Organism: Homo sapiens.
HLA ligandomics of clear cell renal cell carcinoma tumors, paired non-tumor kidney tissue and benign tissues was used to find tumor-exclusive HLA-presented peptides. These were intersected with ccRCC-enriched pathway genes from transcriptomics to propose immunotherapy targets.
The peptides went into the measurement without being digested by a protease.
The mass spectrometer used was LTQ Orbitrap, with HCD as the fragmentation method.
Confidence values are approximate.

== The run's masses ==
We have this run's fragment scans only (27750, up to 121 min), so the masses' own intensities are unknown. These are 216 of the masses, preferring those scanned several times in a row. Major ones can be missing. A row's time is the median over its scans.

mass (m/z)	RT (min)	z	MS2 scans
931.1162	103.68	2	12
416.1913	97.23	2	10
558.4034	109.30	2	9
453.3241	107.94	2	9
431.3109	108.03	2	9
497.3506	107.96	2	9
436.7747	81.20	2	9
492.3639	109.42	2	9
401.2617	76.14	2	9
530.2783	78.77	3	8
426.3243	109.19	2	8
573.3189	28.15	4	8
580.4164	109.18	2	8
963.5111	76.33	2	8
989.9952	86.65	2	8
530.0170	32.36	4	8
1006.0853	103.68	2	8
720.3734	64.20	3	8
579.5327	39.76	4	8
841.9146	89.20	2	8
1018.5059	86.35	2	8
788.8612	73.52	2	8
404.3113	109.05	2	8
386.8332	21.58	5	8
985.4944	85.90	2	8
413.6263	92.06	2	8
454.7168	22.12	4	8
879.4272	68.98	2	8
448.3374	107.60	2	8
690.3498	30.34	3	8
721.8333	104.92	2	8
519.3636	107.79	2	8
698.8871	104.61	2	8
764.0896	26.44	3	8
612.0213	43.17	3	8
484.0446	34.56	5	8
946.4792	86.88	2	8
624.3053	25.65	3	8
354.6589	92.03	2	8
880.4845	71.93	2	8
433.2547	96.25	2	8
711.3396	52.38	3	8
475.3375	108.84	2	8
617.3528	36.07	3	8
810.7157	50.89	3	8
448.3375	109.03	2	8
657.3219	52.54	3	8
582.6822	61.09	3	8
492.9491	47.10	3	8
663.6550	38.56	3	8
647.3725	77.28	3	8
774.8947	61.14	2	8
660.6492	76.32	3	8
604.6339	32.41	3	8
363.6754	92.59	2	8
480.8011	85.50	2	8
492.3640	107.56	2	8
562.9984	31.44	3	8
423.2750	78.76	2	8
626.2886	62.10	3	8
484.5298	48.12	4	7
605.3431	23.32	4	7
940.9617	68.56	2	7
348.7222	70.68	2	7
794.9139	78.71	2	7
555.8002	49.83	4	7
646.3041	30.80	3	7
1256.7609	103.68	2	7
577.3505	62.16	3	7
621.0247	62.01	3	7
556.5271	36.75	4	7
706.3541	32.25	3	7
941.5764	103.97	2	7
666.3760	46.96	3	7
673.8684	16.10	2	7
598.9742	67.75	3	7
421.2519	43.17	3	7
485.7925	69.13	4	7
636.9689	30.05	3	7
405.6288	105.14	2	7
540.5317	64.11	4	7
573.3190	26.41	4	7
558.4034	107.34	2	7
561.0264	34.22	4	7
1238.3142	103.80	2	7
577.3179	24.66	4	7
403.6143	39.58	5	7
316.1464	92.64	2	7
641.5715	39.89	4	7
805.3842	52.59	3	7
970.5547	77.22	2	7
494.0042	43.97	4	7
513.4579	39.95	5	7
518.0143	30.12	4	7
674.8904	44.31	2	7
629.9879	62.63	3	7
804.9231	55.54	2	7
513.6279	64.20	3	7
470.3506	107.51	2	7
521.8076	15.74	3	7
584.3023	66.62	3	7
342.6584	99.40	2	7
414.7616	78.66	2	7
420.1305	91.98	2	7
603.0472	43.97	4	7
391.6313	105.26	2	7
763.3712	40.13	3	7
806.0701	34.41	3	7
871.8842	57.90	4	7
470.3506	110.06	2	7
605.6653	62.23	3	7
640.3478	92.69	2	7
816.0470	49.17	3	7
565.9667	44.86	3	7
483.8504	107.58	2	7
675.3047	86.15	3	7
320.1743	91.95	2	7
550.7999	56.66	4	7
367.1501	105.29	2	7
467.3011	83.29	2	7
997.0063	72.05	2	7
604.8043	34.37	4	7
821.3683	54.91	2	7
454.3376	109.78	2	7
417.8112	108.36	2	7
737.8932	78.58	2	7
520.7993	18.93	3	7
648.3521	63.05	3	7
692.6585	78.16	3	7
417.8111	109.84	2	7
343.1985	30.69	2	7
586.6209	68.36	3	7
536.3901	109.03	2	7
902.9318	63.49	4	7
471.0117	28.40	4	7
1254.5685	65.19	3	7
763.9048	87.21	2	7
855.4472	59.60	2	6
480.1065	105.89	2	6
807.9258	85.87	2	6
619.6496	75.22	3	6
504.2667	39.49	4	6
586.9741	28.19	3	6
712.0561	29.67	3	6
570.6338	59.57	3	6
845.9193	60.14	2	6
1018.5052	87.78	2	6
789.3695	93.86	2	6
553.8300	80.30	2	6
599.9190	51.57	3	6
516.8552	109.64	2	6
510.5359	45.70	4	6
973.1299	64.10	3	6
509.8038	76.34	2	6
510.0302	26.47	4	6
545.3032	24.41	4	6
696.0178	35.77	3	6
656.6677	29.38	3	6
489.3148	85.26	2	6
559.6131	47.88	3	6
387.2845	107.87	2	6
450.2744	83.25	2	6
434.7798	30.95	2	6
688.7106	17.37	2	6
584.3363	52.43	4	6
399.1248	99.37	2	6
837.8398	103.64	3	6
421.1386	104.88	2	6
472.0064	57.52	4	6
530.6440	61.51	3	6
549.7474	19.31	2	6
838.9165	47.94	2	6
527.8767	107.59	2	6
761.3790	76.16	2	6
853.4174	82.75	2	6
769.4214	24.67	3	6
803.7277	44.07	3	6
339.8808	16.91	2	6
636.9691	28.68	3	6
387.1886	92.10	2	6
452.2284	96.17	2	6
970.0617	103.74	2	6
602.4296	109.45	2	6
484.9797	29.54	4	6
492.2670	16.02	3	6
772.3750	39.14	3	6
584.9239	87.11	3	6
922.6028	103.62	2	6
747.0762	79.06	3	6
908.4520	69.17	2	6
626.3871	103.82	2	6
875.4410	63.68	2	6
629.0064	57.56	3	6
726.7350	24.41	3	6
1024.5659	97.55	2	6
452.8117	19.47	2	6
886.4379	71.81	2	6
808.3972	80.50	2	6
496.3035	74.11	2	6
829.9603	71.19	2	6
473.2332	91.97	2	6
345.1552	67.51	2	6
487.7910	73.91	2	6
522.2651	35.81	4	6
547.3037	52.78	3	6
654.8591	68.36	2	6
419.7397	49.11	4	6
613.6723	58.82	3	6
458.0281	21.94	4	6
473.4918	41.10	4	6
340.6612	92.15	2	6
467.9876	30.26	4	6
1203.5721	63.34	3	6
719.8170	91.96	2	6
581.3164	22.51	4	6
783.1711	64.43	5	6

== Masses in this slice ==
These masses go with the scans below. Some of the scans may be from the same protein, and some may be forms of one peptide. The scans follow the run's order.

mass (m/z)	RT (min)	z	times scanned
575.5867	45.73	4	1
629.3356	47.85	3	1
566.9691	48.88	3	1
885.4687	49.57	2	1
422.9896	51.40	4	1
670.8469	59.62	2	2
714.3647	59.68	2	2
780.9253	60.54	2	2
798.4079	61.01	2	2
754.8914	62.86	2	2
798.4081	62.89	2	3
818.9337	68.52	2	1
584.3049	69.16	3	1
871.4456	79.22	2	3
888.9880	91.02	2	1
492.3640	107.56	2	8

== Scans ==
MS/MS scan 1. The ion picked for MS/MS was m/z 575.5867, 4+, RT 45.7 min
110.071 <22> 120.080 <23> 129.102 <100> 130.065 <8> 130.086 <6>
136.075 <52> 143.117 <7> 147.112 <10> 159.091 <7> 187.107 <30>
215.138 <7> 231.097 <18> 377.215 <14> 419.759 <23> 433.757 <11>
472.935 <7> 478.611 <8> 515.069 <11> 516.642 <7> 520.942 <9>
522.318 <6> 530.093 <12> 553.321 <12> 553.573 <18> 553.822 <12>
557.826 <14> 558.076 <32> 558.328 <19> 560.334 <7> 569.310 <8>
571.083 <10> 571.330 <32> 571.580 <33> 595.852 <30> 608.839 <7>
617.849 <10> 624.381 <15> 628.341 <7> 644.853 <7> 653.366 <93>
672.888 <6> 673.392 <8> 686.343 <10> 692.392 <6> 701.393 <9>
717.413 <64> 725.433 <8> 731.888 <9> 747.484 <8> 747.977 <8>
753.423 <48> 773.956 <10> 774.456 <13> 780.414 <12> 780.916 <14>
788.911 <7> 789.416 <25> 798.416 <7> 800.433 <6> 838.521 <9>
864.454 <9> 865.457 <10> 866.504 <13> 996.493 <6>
Fragment assignments:
* 120.08 = imm F
* 377.22 = b6^2
* 433.76 = b7^2
* 478.61 = y12^3
* 522.32 = y9^2
* 571.08 = precursor-18^4
* 571.33 = precursor-17^4
* 571.58 = precursor-17^4 iso1
* 595.85 = y10^2
* 624.38 = b5
* 644.85 = y11-17^2
* 653.37 = y11^2
* 717.41 = y12^2
* 725.43 = a6
* 753.42 = b6
* 773.96 = y13^2
* 774.46 = y13^2 iso1
* 800.43 = y7-17
* 866.50 = b7
Hits: {"PRKIEEIKDFLLTARRKDA": "90%"}
Protein: Large ribosomal subunit protein eL38 (RPL38, P63173)

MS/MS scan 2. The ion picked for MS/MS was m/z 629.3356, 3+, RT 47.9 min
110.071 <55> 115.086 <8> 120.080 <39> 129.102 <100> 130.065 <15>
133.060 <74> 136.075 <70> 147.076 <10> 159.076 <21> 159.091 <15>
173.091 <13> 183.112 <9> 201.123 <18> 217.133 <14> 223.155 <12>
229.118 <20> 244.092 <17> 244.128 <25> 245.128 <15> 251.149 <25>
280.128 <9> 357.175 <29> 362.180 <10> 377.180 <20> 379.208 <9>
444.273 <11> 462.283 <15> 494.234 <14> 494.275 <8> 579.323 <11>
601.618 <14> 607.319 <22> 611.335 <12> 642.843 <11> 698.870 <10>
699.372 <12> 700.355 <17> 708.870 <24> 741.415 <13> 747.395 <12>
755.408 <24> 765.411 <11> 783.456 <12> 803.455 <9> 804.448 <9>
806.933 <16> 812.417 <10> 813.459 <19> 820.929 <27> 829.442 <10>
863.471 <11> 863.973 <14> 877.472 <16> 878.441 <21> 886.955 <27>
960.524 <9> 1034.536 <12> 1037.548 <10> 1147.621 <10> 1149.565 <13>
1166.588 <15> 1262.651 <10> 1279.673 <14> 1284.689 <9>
Fragment assignments:
* 110.07 = imm H
* 120.08 = imm F
* 133.06 = y1
* 136.08 = imm Y
* 201.12 = a2
* 217.13 = PF-28 internal
* 223.16 = LH-28 internal
* 229.12 = b2
* 244.09 = DQ internal
* 245.13 = PF internal
* 251.15 = LH internal
* 280.13 = y2
* 357.18 = b3
* 377.18 = y3
* 379.21 = QLH internal
* 494.23 = DQLH internal
* 579.32 = a5
* 607.32 = b5
* 700.36 = y12-17^2
* 708.87 = y12^2
* 755.41 = b13^2
* 765.41 = y13^2
* 803.46 = y7
* 820.93 = y14-17^2
* 829.44 = y14^2
* 877.47 = b15^2
* 878.44 = y15-17^2
* 886.96 = y15^2
* 1037.55 = y9
* 1149.57 = y10-17
* 1166.59 = y10
* 1262.65 = y11-17
* 1279.67 = y11
Hits: {"IDQLHLEYAKRAAPFN": "99%"}
Protein: Alpha-actinin-4 (ACTN4, O43707)

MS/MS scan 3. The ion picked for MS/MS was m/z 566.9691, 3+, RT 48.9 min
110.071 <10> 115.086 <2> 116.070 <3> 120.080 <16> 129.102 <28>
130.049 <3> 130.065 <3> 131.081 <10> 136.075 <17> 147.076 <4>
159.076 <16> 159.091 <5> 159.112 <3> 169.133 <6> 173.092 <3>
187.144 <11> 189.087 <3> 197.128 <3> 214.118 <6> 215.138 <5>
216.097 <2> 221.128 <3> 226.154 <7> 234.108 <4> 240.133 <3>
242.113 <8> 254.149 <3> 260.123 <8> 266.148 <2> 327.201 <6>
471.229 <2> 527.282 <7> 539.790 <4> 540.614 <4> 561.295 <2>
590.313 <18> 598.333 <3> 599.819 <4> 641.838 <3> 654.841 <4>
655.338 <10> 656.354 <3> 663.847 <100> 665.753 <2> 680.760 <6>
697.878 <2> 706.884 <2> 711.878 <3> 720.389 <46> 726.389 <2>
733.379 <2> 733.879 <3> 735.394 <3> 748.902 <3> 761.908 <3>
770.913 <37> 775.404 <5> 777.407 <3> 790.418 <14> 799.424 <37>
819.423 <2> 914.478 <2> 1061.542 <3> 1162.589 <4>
Fragment assignments:
* 120.08 = imm F
* 130.05 = y1-17
* 131.08 = a2
* 147.08 = y1
* 159.08 = b2
* 187.14 = TI-28 internal
* 197.13 = TI-18 internal
* 215.14 = TI internal
* 216.10 = y2-18
* 234.11 = y2
* 242.11 = b3-18
* 260.12 = b3
* 539.79 = y9^2
* 561.30 = precursor-17^3
* 590.31 = y10^2
* 654.84 = y11-18^2
* 655.34 = y11-17^2
* 663.85 = y11^2
* 711.88 = y12-17^2
* 720.39 = y12^2
* 761.91 = y13-18^2
* 770.91 = y13^2
* 775.40 = y7
* 790.42 = y14-18^2
* 799.42 = y14^2
* 914.48 = y8-17
* 1061.54 = y9-17
* 1162.59 = y10-17
Hits: {"TGTIFTFRSARLNSQ": "99%"}
Protein: Plasma serine protease inhibitor (SERPINA5, P05154)

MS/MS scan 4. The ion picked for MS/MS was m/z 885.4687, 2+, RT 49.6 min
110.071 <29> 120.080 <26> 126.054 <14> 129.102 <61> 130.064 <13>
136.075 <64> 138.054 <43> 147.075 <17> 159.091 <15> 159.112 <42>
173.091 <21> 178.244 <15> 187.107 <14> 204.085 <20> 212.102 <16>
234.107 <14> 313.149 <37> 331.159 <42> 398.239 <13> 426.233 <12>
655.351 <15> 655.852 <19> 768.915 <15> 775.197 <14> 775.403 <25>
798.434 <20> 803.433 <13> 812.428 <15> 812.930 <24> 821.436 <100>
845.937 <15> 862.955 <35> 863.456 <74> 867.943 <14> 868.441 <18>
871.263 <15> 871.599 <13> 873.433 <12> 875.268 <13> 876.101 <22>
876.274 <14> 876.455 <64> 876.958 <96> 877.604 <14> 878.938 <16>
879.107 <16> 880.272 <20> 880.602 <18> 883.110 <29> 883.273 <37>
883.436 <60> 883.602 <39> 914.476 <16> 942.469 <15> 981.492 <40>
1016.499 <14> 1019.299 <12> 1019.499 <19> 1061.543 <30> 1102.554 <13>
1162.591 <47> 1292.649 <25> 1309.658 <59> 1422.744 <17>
Against scan 3, this peptide measures about 71.04 Da heavier. Recurring here: scan 3's y1, y2 and y7. Shifted by that mass: scan 3's b3 to 331.16 (b4 here).
Fragment assignments:
* 120.08 = imm F
* 147.08 = y1
* 173.09 = b2
* 212.10 = b3-18
* 234.11 = y2
* 313.15 = b4-18
* 331.16 = b4
* 426.23 = b5-18
* 655.35 = b12^2
* 655.85 = b12^2 iso1
* 768.92 = b14^2
* 775.40 = y7
* 812.43 = b15^2
* 812.93 = b15^2 iso1
* 876.46 = precursor-18^2
* 876.96 = precursor-18^2 iso1
* 914.48 = y8-17
* 1061.54 = y9-17
* 1162.59 = y10-17
* 1309.66 = y11-17
* 1422.74 = y12-17
Hits: {"ATGTIFTFRSARLNSQ": "90%"}
Protein: Plasma serine protease inhibitor (SERPINA5, P05154)

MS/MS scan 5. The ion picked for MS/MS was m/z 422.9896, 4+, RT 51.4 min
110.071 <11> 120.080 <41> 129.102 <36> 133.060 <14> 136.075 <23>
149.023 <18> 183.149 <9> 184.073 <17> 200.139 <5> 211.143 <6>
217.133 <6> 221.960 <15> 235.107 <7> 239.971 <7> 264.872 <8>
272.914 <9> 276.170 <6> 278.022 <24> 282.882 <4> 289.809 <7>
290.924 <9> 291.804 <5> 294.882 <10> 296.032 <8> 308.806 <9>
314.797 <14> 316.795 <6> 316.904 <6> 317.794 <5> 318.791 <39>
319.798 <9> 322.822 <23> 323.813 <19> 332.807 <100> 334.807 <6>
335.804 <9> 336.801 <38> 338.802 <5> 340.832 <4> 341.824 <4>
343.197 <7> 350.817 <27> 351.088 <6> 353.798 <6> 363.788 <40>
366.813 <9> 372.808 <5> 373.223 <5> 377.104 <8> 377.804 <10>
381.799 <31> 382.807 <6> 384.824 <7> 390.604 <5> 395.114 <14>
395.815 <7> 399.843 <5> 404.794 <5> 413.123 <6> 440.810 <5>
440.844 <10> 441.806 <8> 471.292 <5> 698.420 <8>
Fragment assignments:
* 120.08 = imm F
* 129.10 = b2^2
* 133.06 = y1
* 343.20 = y3
* 471.29 = y4
* 698.42 = b6
Hits: {"KKVNIDFEPFKPIN": "90%"}
Protein: Eukaryotic peptide chain release factor subunit 1 (ETF1, P62495)

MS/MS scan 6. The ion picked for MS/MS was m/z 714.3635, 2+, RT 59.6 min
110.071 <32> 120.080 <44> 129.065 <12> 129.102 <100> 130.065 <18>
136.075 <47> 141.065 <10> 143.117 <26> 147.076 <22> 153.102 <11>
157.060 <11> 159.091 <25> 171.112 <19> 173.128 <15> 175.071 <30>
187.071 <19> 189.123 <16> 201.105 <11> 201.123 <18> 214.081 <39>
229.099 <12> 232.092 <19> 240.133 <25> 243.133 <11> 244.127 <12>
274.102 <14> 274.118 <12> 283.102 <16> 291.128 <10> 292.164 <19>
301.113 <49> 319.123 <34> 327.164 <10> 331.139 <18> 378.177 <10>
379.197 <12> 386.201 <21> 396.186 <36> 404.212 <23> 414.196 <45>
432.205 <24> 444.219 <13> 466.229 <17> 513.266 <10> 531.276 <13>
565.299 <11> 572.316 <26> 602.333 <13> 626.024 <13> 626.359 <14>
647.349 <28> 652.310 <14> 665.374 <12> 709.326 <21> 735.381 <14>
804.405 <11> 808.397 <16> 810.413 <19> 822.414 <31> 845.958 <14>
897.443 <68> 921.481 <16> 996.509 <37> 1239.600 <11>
Fragment assignments:
* 136.08 = imm Y
* 147.08 = a2
* 157.06 = b2-18
* 159.09 = imm W
* 171.11 = y2-18
* 175.07 = b2
* 189.12 = y2
* 214.08 = b3-18
* 232.09 = b3
* 291.13 = a4
* 301.11 = b4-18
* 319.12 = b4
* 331.14 = SWG internal
* 379.20 = SYK internal
* 404.21 = a5
* 414.20 = b5-18
* 432.21 = b5
* 444.22 = SWGI internal
* 466.23 = SYKS internal
* 513.27 = b6-18
* 531.28 = b6
* 647.35 = y6
* 810.41 = y7
* 897.44 = y8
* 1239.60 = b12
Hits: {"SSGSLVSYKSWGIG": "99%"}
Protein: Lithostathine-1-alpha (REG1A, P05451)

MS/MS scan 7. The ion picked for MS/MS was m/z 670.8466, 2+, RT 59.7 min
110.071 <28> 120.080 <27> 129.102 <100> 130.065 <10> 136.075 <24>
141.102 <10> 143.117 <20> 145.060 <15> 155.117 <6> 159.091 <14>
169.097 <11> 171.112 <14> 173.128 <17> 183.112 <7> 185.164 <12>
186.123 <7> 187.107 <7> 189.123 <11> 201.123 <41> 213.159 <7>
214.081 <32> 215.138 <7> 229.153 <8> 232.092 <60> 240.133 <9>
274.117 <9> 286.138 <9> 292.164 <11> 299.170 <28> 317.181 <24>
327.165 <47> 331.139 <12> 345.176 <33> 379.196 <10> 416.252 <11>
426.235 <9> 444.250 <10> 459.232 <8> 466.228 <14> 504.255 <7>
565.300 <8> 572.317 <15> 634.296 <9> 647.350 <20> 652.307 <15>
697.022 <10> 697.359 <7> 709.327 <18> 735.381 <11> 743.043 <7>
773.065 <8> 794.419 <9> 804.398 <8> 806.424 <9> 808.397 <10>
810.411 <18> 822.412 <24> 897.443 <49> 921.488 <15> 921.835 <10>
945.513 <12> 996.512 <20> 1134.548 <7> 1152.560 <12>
Relative to scan 6, this peptide measures about 87.03 Da lighter. The peaks in common include scan 6's y2, y6, y7 and y8. Moved by the same mass: scan 6's b3 to 145.06 (b2 here), b4 to 232.09 (b3 here), b5 to 345.18 (b4 here), b12 to 1152.56 (b11 here).
Fragment assignments:
* 136.08 = imm Y
* 145.06 = b2
* 159.09 = imm W
* 171.11 = y2-18
* 189.12 = y2
* 214.08 = b3-18
* 232.09 = b3
* 317.18 = a4
* 327.17 = b4-18
* 331.14 = SWG internal
* 345.18 = b4
* 379.20 = SYK internal
* 426.24 = b5-18
* 459.23 = KSWG internal
* 466.23 = SYKS internal
* 647.35 = y6
* 810.41 = y7
* 897.44 = y8
* 996.51 = y9
* 1134.55 = b11-18
* 1152.56 = b11
Hits: {"SGSLVSYKSWGIG": "99%"}
Protein: Lithostathine-1-alpha (REG1A, P05451)

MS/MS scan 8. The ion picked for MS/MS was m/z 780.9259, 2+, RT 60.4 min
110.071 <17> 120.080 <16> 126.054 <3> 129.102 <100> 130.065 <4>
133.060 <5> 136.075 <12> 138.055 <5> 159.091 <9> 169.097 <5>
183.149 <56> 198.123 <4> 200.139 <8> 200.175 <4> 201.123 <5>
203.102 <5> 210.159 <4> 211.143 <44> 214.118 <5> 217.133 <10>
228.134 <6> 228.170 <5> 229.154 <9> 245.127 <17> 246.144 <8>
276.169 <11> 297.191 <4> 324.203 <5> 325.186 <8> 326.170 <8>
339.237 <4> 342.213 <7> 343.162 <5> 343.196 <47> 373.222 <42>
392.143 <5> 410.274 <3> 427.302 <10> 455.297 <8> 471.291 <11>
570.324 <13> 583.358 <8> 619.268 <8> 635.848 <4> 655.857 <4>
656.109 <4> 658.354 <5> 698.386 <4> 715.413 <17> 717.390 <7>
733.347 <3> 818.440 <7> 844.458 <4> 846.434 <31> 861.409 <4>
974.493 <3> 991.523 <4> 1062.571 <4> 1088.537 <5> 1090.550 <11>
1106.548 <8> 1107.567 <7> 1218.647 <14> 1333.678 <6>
Relative to scan 5, the neutral mass is about 128.09 Da lighter. Recurring here: that scan's y1, y3 and y4. Moved by the same mass: that scan's b6 to 570.32 (b5 here).
Fragment assignments:
* 120.08 = imm F
* 133.06 = y1
* 200.18 = a2
* 210.16 = b2-18
* 211.14 = b2-17
* 214.12 = VN internal
* 217.13 = PF-28 internal
* 228.13 = y2-18
* 228.17 = b2
* 245.13 = PF internal
* 246.14 = y2
* 276.17 = FK internal
* 324.20 = b3-18
* 325.19 = b3-17
* 326.17 = y3-17
* 339.24 = KPI internal
* 342.21 = b3
* 343.16 = NID internal
* 343.20 = y3
* 373.22 = PFK internal
* 392.14 = DFE internal
* 427.30 = a4
* 455.30 = b4
* 471.29 = y4
* 570.32 = b5
* 583.36 = PFKPI internal
* 658.35 = b11^2
* 698.39 = y6-17
* 715.41 = y6
* 717.39 = b6
* 818.44 = a7
* 844.46 = y7
* 846.43 = b7
* 974.49 = y8-17
* 991.52 = y8
* 1088.54 = y9-18
* 1090.55 = b9
* 1106.55 = y9
* 1218.65 = b10
* 1333.68 = y11
Hits: {"KVNIDFEPFKPIN": "99%"}
Protein: Eukaryotic peptide chain release factor subunit 1 (ETF1, P62495)

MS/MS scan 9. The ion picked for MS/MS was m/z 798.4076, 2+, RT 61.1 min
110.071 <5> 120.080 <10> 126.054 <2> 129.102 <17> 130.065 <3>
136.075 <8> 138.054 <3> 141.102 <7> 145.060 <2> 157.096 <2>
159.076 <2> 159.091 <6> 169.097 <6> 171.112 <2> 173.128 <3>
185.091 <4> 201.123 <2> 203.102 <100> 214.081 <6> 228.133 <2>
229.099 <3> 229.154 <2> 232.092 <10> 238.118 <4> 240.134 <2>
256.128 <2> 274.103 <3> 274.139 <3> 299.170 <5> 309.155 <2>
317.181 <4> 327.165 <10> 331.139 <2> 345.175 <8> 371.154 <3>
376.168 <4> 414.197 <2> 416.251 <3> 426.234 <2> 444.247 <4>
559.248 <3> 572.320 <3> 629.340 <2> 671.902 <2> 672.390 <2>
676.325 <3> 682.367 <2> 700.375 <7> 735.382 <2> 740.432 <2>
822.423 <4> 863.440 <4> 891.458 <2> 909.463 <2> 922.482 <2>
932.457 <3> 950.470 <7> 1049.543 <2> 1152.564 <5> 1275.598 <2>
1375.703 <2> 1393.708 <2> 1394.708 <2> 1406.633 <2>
Compared with scan 7, the neutral mass is about 255.12 Da heavier. The peaks in common include scan 7's b2, b3, b4 and b11.
Fragment assignments:
* 136.08 = imm Y
* 141.10 = AP-28 internal
* 145.06 = b2
* 159.09 = imm W
* 169.10 = AP internal
* 171.11 = GI internal
* 173.13 = SL-28 internal
* 185.09 = y2-18
* 201.12 = SL internal
* 203.10 = y2
* 214.08 = b3-18
* 228.13 = GIG internal
* 232.09 = b3
* 256.13 = y3-18
* 274.14 = y3
* 299.17 = GIGA internal
* 317.18 = a4
* 327.17 = b4-18
* 331.14 = SWG internal
* 345.18 = b4
* 416.25 = a5
* 426.23 = b5-18
* 444.25 = b5
* 676.33 = b7-18
* 891.46 = b9-18
* 909.46 = b9
* 1152.56 = b11
* 1375.70 = b14-18
* 1393.71 = b14
* 1394.71 = b14 iso1
Hits: {"SGSLVSYKSWGIGAPS": "99%"}
Protein: Lithostathine-1-alpha (REG1A, P05451)

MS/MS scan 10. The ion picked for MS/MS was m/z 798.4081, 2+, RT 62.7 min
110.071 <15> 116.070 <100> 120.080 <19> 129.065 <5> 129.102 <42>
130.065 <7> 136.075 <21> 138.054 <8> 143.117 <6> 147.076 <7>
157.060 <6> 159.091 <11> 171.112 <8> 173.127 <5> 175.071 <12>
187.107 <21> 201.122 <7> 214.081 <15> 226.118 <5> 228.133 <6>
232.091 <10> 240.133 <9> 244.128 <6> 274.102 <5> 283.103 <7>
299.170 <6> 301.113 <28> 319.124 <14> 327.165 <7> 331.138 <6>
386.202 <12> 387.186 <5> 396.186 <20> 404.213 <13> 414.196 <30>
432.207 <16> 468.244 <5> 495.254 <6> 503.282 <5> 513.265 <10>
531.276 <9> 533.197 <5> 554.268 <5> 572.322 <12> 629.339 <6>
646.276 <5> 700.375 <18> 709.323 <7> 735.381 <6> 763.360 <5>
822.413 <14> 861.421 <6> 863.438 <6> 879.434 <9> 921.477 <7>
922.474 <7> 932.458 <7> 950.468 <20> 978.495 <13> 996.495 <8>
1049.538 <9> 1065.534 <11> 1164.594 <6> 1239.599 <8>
Compared with scan 6, the neutral mass is about 168.09 Da heavier. Shared peaks include scan 6's b2, b3, b4, b5, b6 and b12. Shifted by that mass: scan 6's y7 to 978.50 (y9 here), y8 to 1065.53 (y10 here).
Fragment assignments:
* 116.07 = y1
* 129.07 = GA internal
* 136.08 = imm Y
* 143.12 = GI-28 internal
* 147.08 = a2
* 157.06 = b2-18
* 159.09 = imm W
* 171.11 = GI internal
* 173.13 = SL-28 internal
* 175.07 = b2
* 187.11 = y2
* 201.12 = SL internal
* 214.08 = b3-18
* 226.12 = y3-18
* 228.13 = GIG internal
* 232.09 = b3
* 244.13 = y3
* 299.17 = GIGA internal
* 301.11 = b4-18
* 319.12 = b4
* 331.14 = SWG internal
* 404.21 = a5
* 414.20 = b5-18
* 432.21 = b5
* 503.28 = a6
* 513.27 = b6-18
* 531.28 = b6
* 763.36 = b8-18
* 978.50 = y9
* 996.50 = b10
* 1065.53 = y10
* 1164.59 = y11
* 1239.60 = b12
Hits: {"SSGSLVSYKSWGIGAP": "99%"}
Protein: Lithostathine-1-alpha (REG1A, P05451)

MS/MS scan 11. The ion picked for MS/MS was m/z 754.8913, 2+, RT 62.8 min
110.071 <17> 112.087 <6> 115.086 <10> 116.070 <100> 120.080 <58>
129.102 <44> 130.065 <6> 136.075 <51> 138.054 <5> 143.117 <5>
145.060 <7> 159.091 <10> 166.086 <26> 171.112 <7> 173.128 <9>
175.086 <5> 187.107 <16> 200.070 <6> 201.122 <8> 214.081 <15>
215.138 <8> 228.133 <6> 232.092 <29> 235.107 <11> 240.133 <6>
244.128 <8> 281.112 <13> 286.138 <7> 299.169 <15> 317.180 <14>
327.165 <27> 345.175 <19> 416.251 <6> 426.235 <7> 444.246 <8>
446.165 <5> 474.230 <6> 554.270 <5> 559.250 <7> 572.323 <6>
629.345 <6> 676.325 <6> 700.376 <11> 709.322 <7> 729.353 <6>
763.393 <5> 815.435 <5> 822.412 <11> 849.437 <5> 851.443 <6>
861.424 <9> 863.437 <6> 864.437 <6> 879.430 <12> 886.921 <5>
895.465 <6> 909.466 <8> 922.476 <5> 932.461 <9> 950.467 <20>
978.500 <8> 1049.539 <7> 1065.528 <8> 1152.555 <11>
Against scan 9, the neutral mass is about 87.03 Da lighter. Recurring here: that scan's b2, b3, b4, b5, b9 and b11. Moved by the same mass: that scan's y2 to 116.07 (y1 here), y3 to 187.11 (y2 here).
Fragment assignments:
* 116.07 = y1
* 136.08 = imm Y
* 143.12 = GI-28 internal
* 145.06 = b2
* 159.09 = imm W
* 171.11 = GI internal
* 173.13 = SL-28 internal
* 187.11 = y2
* 201.12 = SL internal
* 214.08 = b3-18
* 228.13 = GIG internal
* 232.09 = b3
* 244.13 = y3
* 299.17 = GIGA internal
* 317.18 = a4
* 327.17 = b4-18
* 345.18 = b4
* 416.25 = a5
* 426.24 = b5-18
* 444.25 = b5
* 676.33 = b7-18
* 815.44 = y8
* 909.47 = b9
* 978.50 = y9
* 1065.53 = y10
* 1152.56 = b11
Hits: {"SGSLVSYKSWGIGAP": "99%"}
Protein: Lithostathine-1-alpha (REG1A, P05451)

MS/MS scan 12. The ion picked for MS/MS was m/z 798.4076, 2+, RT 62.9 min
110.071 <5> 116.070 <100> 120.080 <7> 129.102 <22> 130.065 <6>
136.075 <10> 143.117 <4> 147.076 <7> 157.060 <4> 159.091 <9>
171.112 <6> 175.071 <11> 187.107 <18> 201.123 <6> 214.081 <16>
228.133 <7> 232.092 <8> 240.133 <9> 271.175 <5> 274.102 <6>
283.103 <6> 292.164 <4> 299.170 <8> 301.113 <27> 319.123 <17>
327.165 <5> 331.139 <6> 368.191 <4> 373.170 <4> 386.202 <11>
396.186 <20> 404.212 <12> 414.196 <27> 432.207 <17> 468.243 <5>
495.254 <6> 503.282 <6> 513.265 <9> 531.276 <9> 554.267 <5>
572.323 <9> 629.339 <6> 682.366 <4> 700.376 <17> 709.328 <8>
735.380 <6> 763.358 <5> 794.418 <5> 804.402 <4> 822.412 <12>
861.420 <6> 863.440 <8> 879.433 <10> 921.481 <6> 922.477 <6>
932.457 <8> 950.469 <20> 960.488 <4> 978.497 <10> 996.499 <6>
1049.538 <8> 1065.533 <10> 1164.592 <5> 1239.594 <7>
Same precursor as scan 10 and at about the same time. Shared peaks include scan 10's b6, b10, b12, y1, y2, y9, y10 and y11.
Fragment assignments:
* 116.07 = y1
* 136.08 = imm Y
* 143.12 = GI-28 internal
* 147.08 = a2
* 157.06 = b2-18
* 159.09 = imm W
* 171.11 = GI internal
* 175.07 = b2
* 187.11 = y2
* 201.12 = SL internal
* 214.08 = b3-18
* 228.13 = GIG internal
* 232.09 = b3
* 292.16 = YK internal
* 299.17 = GIGA internal
* 301.11 = b4-18
* 319.12 = b4
* 331.14 = SWG internal
* 404.21 = a5
* 414.20 = b5-18
* 432.21 = b5
* 503.28 = a6
* 513.27 = b6-18
* 531.28 = b6
* 763.36 = b8-18
* 960.49 = y9-18
* 978.50 = y9
* 996.50 = b10
* 1065.53 = y10
* 1164.59 = y11
* 1239.59 = b12
Hits: {"SSGSLVSYKSWGIGAP": "99%"}
Protein: Lithostathine-1-alpha (REG1A, P05451)

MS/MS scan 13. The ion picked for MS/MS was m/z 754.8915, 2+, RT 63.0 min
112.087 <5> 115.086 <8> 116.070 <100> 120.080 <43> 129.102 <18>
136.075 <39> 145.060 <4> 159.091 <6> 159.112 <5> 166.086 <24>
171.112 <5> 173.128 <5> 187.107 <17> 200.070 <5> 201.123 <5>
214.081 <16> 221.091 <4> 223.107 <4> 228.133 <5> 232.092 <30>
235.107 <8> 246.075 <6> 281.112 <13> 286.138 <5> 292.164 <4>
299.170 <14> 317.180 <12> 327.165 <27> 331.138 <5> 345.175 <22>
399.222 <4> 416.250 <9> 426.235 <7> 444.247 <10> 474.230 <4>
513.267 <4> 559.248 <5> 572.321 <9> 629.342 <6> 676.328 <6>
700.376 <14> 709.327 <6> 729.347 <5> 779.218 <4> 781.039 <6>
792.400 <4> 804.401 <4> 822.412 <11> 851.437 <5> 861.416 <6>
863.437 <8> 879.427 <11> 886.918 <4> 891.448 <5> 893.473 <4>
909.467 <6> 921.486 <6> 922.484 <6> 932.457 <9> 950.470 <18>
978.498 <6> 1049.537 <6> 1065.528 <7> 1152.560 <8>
Same precursor as scan 11 and at about the same time. Recurring here: scan 11's b4, b5, b9, b11, y1, y2, y9 and y10.
Fragment assignments:
* 116.07 = y1
* 136.08 = imm Y
* 145.06 = b2
* 159.09 = imm W
* 171.11 = GI internal
* 173.13 = SL-28 internal
* 187.11 = y2
* 201.12 = SL internal
* 214.08 = b3-18
* 228.13 = GIG internal
* 232.09 = b3
* 292.16 = YK internal
* 299.17 = GIGA internal
* 317.18 = a4
* 327.17 = b4-18
* 331.14 = SWG internal
* 345.18 = b4
* 399.22 = y8-18^2
* 416.25 = a5
* 426.24 = b5-18
* 444.25 = b5
* 513.27 = b6-18
* 676.33 = b7-18
* 891.45 = b9-18
* 909.47 = b9
* 978.50 = y9
* 1065.53 = y10
* 1152.56 = b11
Hits: {"SGSLVSYKSWGIGAP": "99%"}
Protein: Lithostathine-1-alpha (REG1A, P05451)

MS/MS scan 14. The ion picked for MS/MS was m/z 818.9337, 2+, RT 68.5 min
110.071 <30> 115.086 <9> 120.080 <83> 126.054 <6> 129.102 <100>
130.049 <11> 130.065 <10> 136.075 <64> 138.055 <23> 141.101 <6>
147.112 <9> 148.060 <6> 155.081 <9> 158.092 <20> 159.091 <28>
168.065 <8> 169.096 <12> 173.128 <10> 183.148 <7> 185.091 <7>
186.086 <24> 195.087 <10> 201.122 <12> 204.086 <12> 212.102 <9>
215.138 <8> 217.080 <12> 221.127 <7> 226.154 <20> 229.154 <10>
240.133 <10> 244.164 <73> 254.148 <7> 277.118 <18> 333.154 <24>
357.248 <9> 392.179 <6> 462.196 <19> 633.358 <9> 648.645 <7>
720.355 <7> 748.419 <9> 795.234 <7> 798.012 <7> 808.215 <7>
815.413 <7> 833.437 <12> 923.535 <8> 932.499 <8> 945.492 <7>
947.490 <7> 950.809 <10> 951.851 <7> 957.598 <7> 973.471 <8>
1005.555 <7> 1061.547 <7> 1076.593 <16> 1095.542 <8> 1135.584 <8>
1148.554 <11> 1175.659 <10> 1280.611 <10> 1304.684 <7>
Fragment assignments:
* 120.08 = imm F
* 129.10 = y1-18
* 136.08 = imm Y
* 147.11 = y1
* 158.09 = a2
* 186.09 = b2
* 226.15 = y2-18
* 244.16 = y2
* 277.12 = FE internal
* 333.15 = b3
* 357.25 = y3
* 392.18 = YLD internal
* 462.20 = b4
* 748.42 = y6
* 1005.56 = y8
* 1076.59 = y9
* 1148.55 = b10-17
* 1175.66 = y10
* 1280.61 = b11
Hits: {"NAFEVAEKYLDIPK": "99%"}
Protein: Alpha-actinin-4 (ACTN4, O43707)

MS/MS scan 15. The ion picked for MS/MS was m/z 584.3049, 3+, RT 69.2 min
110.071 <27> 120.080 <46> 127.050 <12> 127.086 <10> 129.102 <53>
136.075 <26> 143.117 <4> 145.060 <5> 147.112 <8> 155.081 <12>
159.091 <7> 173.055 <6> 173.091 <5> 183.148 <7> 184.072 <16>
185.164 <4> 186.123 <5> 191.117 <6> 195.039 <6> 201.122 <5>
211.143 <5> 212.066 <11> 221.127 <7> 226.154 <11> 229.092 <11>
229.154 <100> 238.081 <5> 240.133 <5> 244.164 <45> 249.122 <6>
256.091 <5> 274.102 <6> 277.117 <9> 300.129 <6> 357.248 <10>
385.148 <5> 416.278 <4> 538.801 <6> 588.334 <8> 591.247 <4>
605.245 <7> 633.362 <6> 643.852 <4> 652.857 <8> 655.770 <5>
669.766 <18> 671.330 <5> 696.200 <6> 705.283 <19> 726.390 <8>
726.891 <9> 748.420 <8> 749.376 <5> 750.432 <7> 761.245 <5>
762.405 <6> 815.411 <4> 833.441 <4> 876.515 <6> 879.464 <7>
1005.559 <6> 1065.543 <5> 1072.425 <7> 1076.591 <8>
Compared with scan 14, the neutral mass is about 114.04 Da heavier. The peaks in common include that scan's y1, y2, y3, y6, y8 and y9. Shifted by that mass: scan 14's b2 to 300.13 (b3 here).
Fragment assignments:
* 120.08 = imm F
* 129.10 = y1-18
* 136.08 = imm Y
* 147.11 = y1
* 212.07 = b2-17
* 226.15 = y2-18
* 229.09 = b2
* 244.16 = y2
* 300.13 = b3
* 357.25 = y3
* 538.80 = y9^2
* 588.33 = y10^2
* 643.85 = y11-18^2
* 652.86 = y11^2
* 726.39 = y12^2
* 726.89 = y12^2 iso1
* 748.42 = y6
* 876.52 = y7
* 1005.56 = y8
* 1076.59 = y9
Hits: {"NNAFEVAEKYLDIPK": "99%"}
Protein: Alpha-actinin-4 (ACTN4, O43707)

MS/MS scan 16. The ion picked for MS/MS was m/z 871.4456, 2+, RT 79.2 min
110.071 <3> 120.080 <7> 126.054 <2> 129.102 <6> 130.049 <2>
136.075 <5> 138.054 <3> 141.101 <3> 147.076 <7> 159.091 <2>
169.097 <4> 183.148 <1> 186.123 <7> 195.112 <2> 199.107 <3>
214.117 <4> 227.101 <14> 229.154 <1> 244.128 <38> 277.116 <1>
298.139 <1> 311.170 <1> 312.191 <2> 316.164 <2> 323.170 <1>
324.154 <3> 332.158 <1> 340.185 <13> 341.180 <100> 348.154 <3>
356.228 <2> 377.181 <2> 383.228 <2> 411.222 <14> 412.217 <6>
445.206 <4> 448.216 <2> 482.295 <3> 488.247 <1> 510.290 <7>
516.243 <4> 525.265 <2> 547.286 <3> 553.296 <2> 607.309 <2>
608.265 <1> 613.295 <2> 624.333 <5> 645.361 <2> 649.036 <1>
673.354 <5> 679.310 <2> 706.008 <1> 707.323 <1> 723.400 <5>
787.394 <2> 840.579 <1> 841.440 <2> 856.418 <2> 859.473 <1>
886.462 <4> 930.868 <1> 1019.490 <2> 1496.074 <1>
Fragment assignments:
* 120.08 = imm F
* 130.05 = y1-17
* 136.08 = imm Y
* 141.10 = PA-28 internal
* 147.08 = y1
* 169.10 = PA internal
* 186.12 = a2
* 195.11 = PP internal
* 214.12 = b2
* 227.10 = y2-17
* 244.13 = y2
* 277.12 = FE internal
* 298.14 = EAP internal
* 311.17 = b3
* 316.16 = PAF internal
* 323.17 = y3-18
* 324.15 = y3-17
* 332.16 = YPA internal
* 340.19 = PEI internal
* 341.18 = y3
* 348.15 = AFE internal
* 411.22 = PEIA internal
* 412.22 = y4
* 445.21 = PAFE internal
* 510.29 = PEIAV internal
* 516.24 = PAFEA internal
* 553.30 = b5
* 607.31 = b6-17
* 613.30 = PAFEAP internal
* 624.33 = b6
* 673.35 = PEIAVY internal
* 723.40 = b7
* 856.42 = y8
* 886.46 = b8
Hits: {"NVPEIAVYPAFEAPPQ": "99%"}
Protein: Lysosomal-associated transmembrane protein 4A (LAPTM4A, Q15012)

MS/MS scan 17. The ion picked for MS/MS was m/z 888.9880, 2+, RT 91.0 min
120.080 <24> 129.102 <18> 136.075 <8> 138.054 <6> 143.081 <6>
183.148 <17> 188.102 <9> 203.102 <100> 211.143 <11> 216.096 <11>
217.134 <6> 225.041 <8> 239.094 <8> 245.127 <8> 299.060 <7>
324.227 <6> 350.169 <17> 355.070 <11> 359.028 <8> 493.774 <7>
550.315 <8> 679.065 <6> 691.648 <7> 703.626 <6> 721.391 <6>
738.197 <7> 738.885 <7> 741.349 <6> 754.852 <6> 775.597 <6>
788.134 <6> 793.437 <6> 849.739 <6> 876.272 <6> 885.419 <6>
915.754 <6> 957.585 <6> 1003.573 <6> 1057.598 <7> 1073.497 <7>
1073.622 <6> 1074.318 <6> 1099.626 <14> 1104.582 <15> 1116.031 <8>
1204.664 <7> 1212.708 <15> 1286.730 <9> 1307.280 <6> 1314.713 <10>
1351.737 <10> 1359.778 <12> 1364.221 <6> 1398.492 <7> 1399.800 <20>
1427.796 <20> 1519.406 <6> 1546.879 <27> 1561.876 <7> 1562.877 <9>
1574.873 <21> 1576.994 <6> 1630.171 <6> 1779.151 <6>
Fragment assignments:
* 120.08 = imm F
* 188.10 = a2
* 203.10 = y2
* 216.10 = b2
* 324.23 = PIL internal
* 350.17 = y3
* 1057.60 = y9
* 1104.58 = b9
* 1204.66 = y10
* 1314.71 = b11
* 1351.74 = y11
* 1399.80 = a12
* 1427.80 = b12
* 1546.88 = a13
* 1561.88 = y13
* 1562.88 = y13 iso1
* 1574.87 = b13
Hits: {"NTPIFFIRDPILFPS": "99%"}
Protein: Catalase (CAT, P04040)

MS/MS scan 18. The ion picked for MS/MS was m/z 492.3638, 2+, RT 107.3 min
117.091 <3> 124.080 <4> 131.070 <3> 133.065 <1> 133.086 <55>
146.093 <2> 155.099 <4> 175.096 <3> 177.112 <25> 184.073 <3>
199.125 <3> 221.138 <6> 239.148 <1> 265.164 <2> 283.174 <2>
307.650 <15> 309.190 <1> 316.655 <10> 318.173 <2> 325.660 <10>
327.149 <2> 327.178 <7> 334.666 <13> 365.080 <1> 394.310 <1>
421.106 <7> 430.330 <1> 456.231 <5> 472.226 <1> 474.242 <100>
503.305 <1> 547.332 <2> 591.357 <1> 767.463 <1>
Fragment assignments: none made
Hits: no confident match

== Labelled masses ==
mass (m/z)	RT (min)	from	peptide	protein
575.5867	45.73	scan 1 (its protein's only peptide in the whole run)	PRKIEEIKDFLLTARRKDA	RPL38 (rests on one peptide)
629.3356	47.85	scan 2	IDQLHLEYAKRAAPFN	ACTN4
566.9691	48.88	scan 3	TGTIFTFRSARLNSQ	SERPINA5
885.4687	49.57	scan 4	ATGTIFTFRSARLNSQ	SERPINA5
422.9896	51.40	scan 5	KKVNIDFEPFKPIN	ETF1
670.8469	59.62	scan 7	SGSLVSYKSWGIG	REG1A
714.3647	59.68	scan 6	SSGSLVSYKSWGIG	REG1A
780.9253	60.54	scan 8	KVNIDFEPFKPIN	ETF1
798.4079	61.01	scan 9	SGSLVSYKSWGIGAPS	REG1A
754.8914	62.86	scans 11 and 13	SGSLVSYKSWGIGAP	REG1A
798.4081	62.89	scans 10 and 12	SSGSLVSYKSWGIGAP	REG1A
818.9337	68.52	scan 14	NAFEVAEKYLDIPK	ACTN4
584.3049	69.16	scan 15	NNAFEVAEKYLDIPK	ACTN4
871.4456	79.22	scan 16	NVPEIAVYPAFEAPPQ	LAPTM4A
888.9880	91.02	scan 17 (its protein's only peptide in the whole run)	NTPIFFIRDPILFPS	CAT (rests on one peptide)
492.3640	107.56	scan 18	likely an ethoxylated polymer, in a series with steps of C2H4O	-

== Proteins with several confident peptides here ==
- Scans 2, 14 and 15: 3 peptides of Alpha-actinin-4 (ACTN4, O43707). These scans cover residues 225-239 and 526-541 of its 911 residues.
- Scans 3 and 4: 2 peptides of Plasma serine protease inhibitor (SERPINA5, P05154). These scans cover residues 365-380 of its 406 residues.
- Scans 5 and 8: 2 peptides of Eukaryotic peptide chain release factor subunit 1 (ETF1, P62495). These scans cover residues 108-121 of its 437 residues.
- Scans 6, 7, 9, 10, 11, 12 and 13: 5 peptides of Lithostathine-1-alpha (REG1A, P05451). These scans cover residues 114-130 of its 166 residues.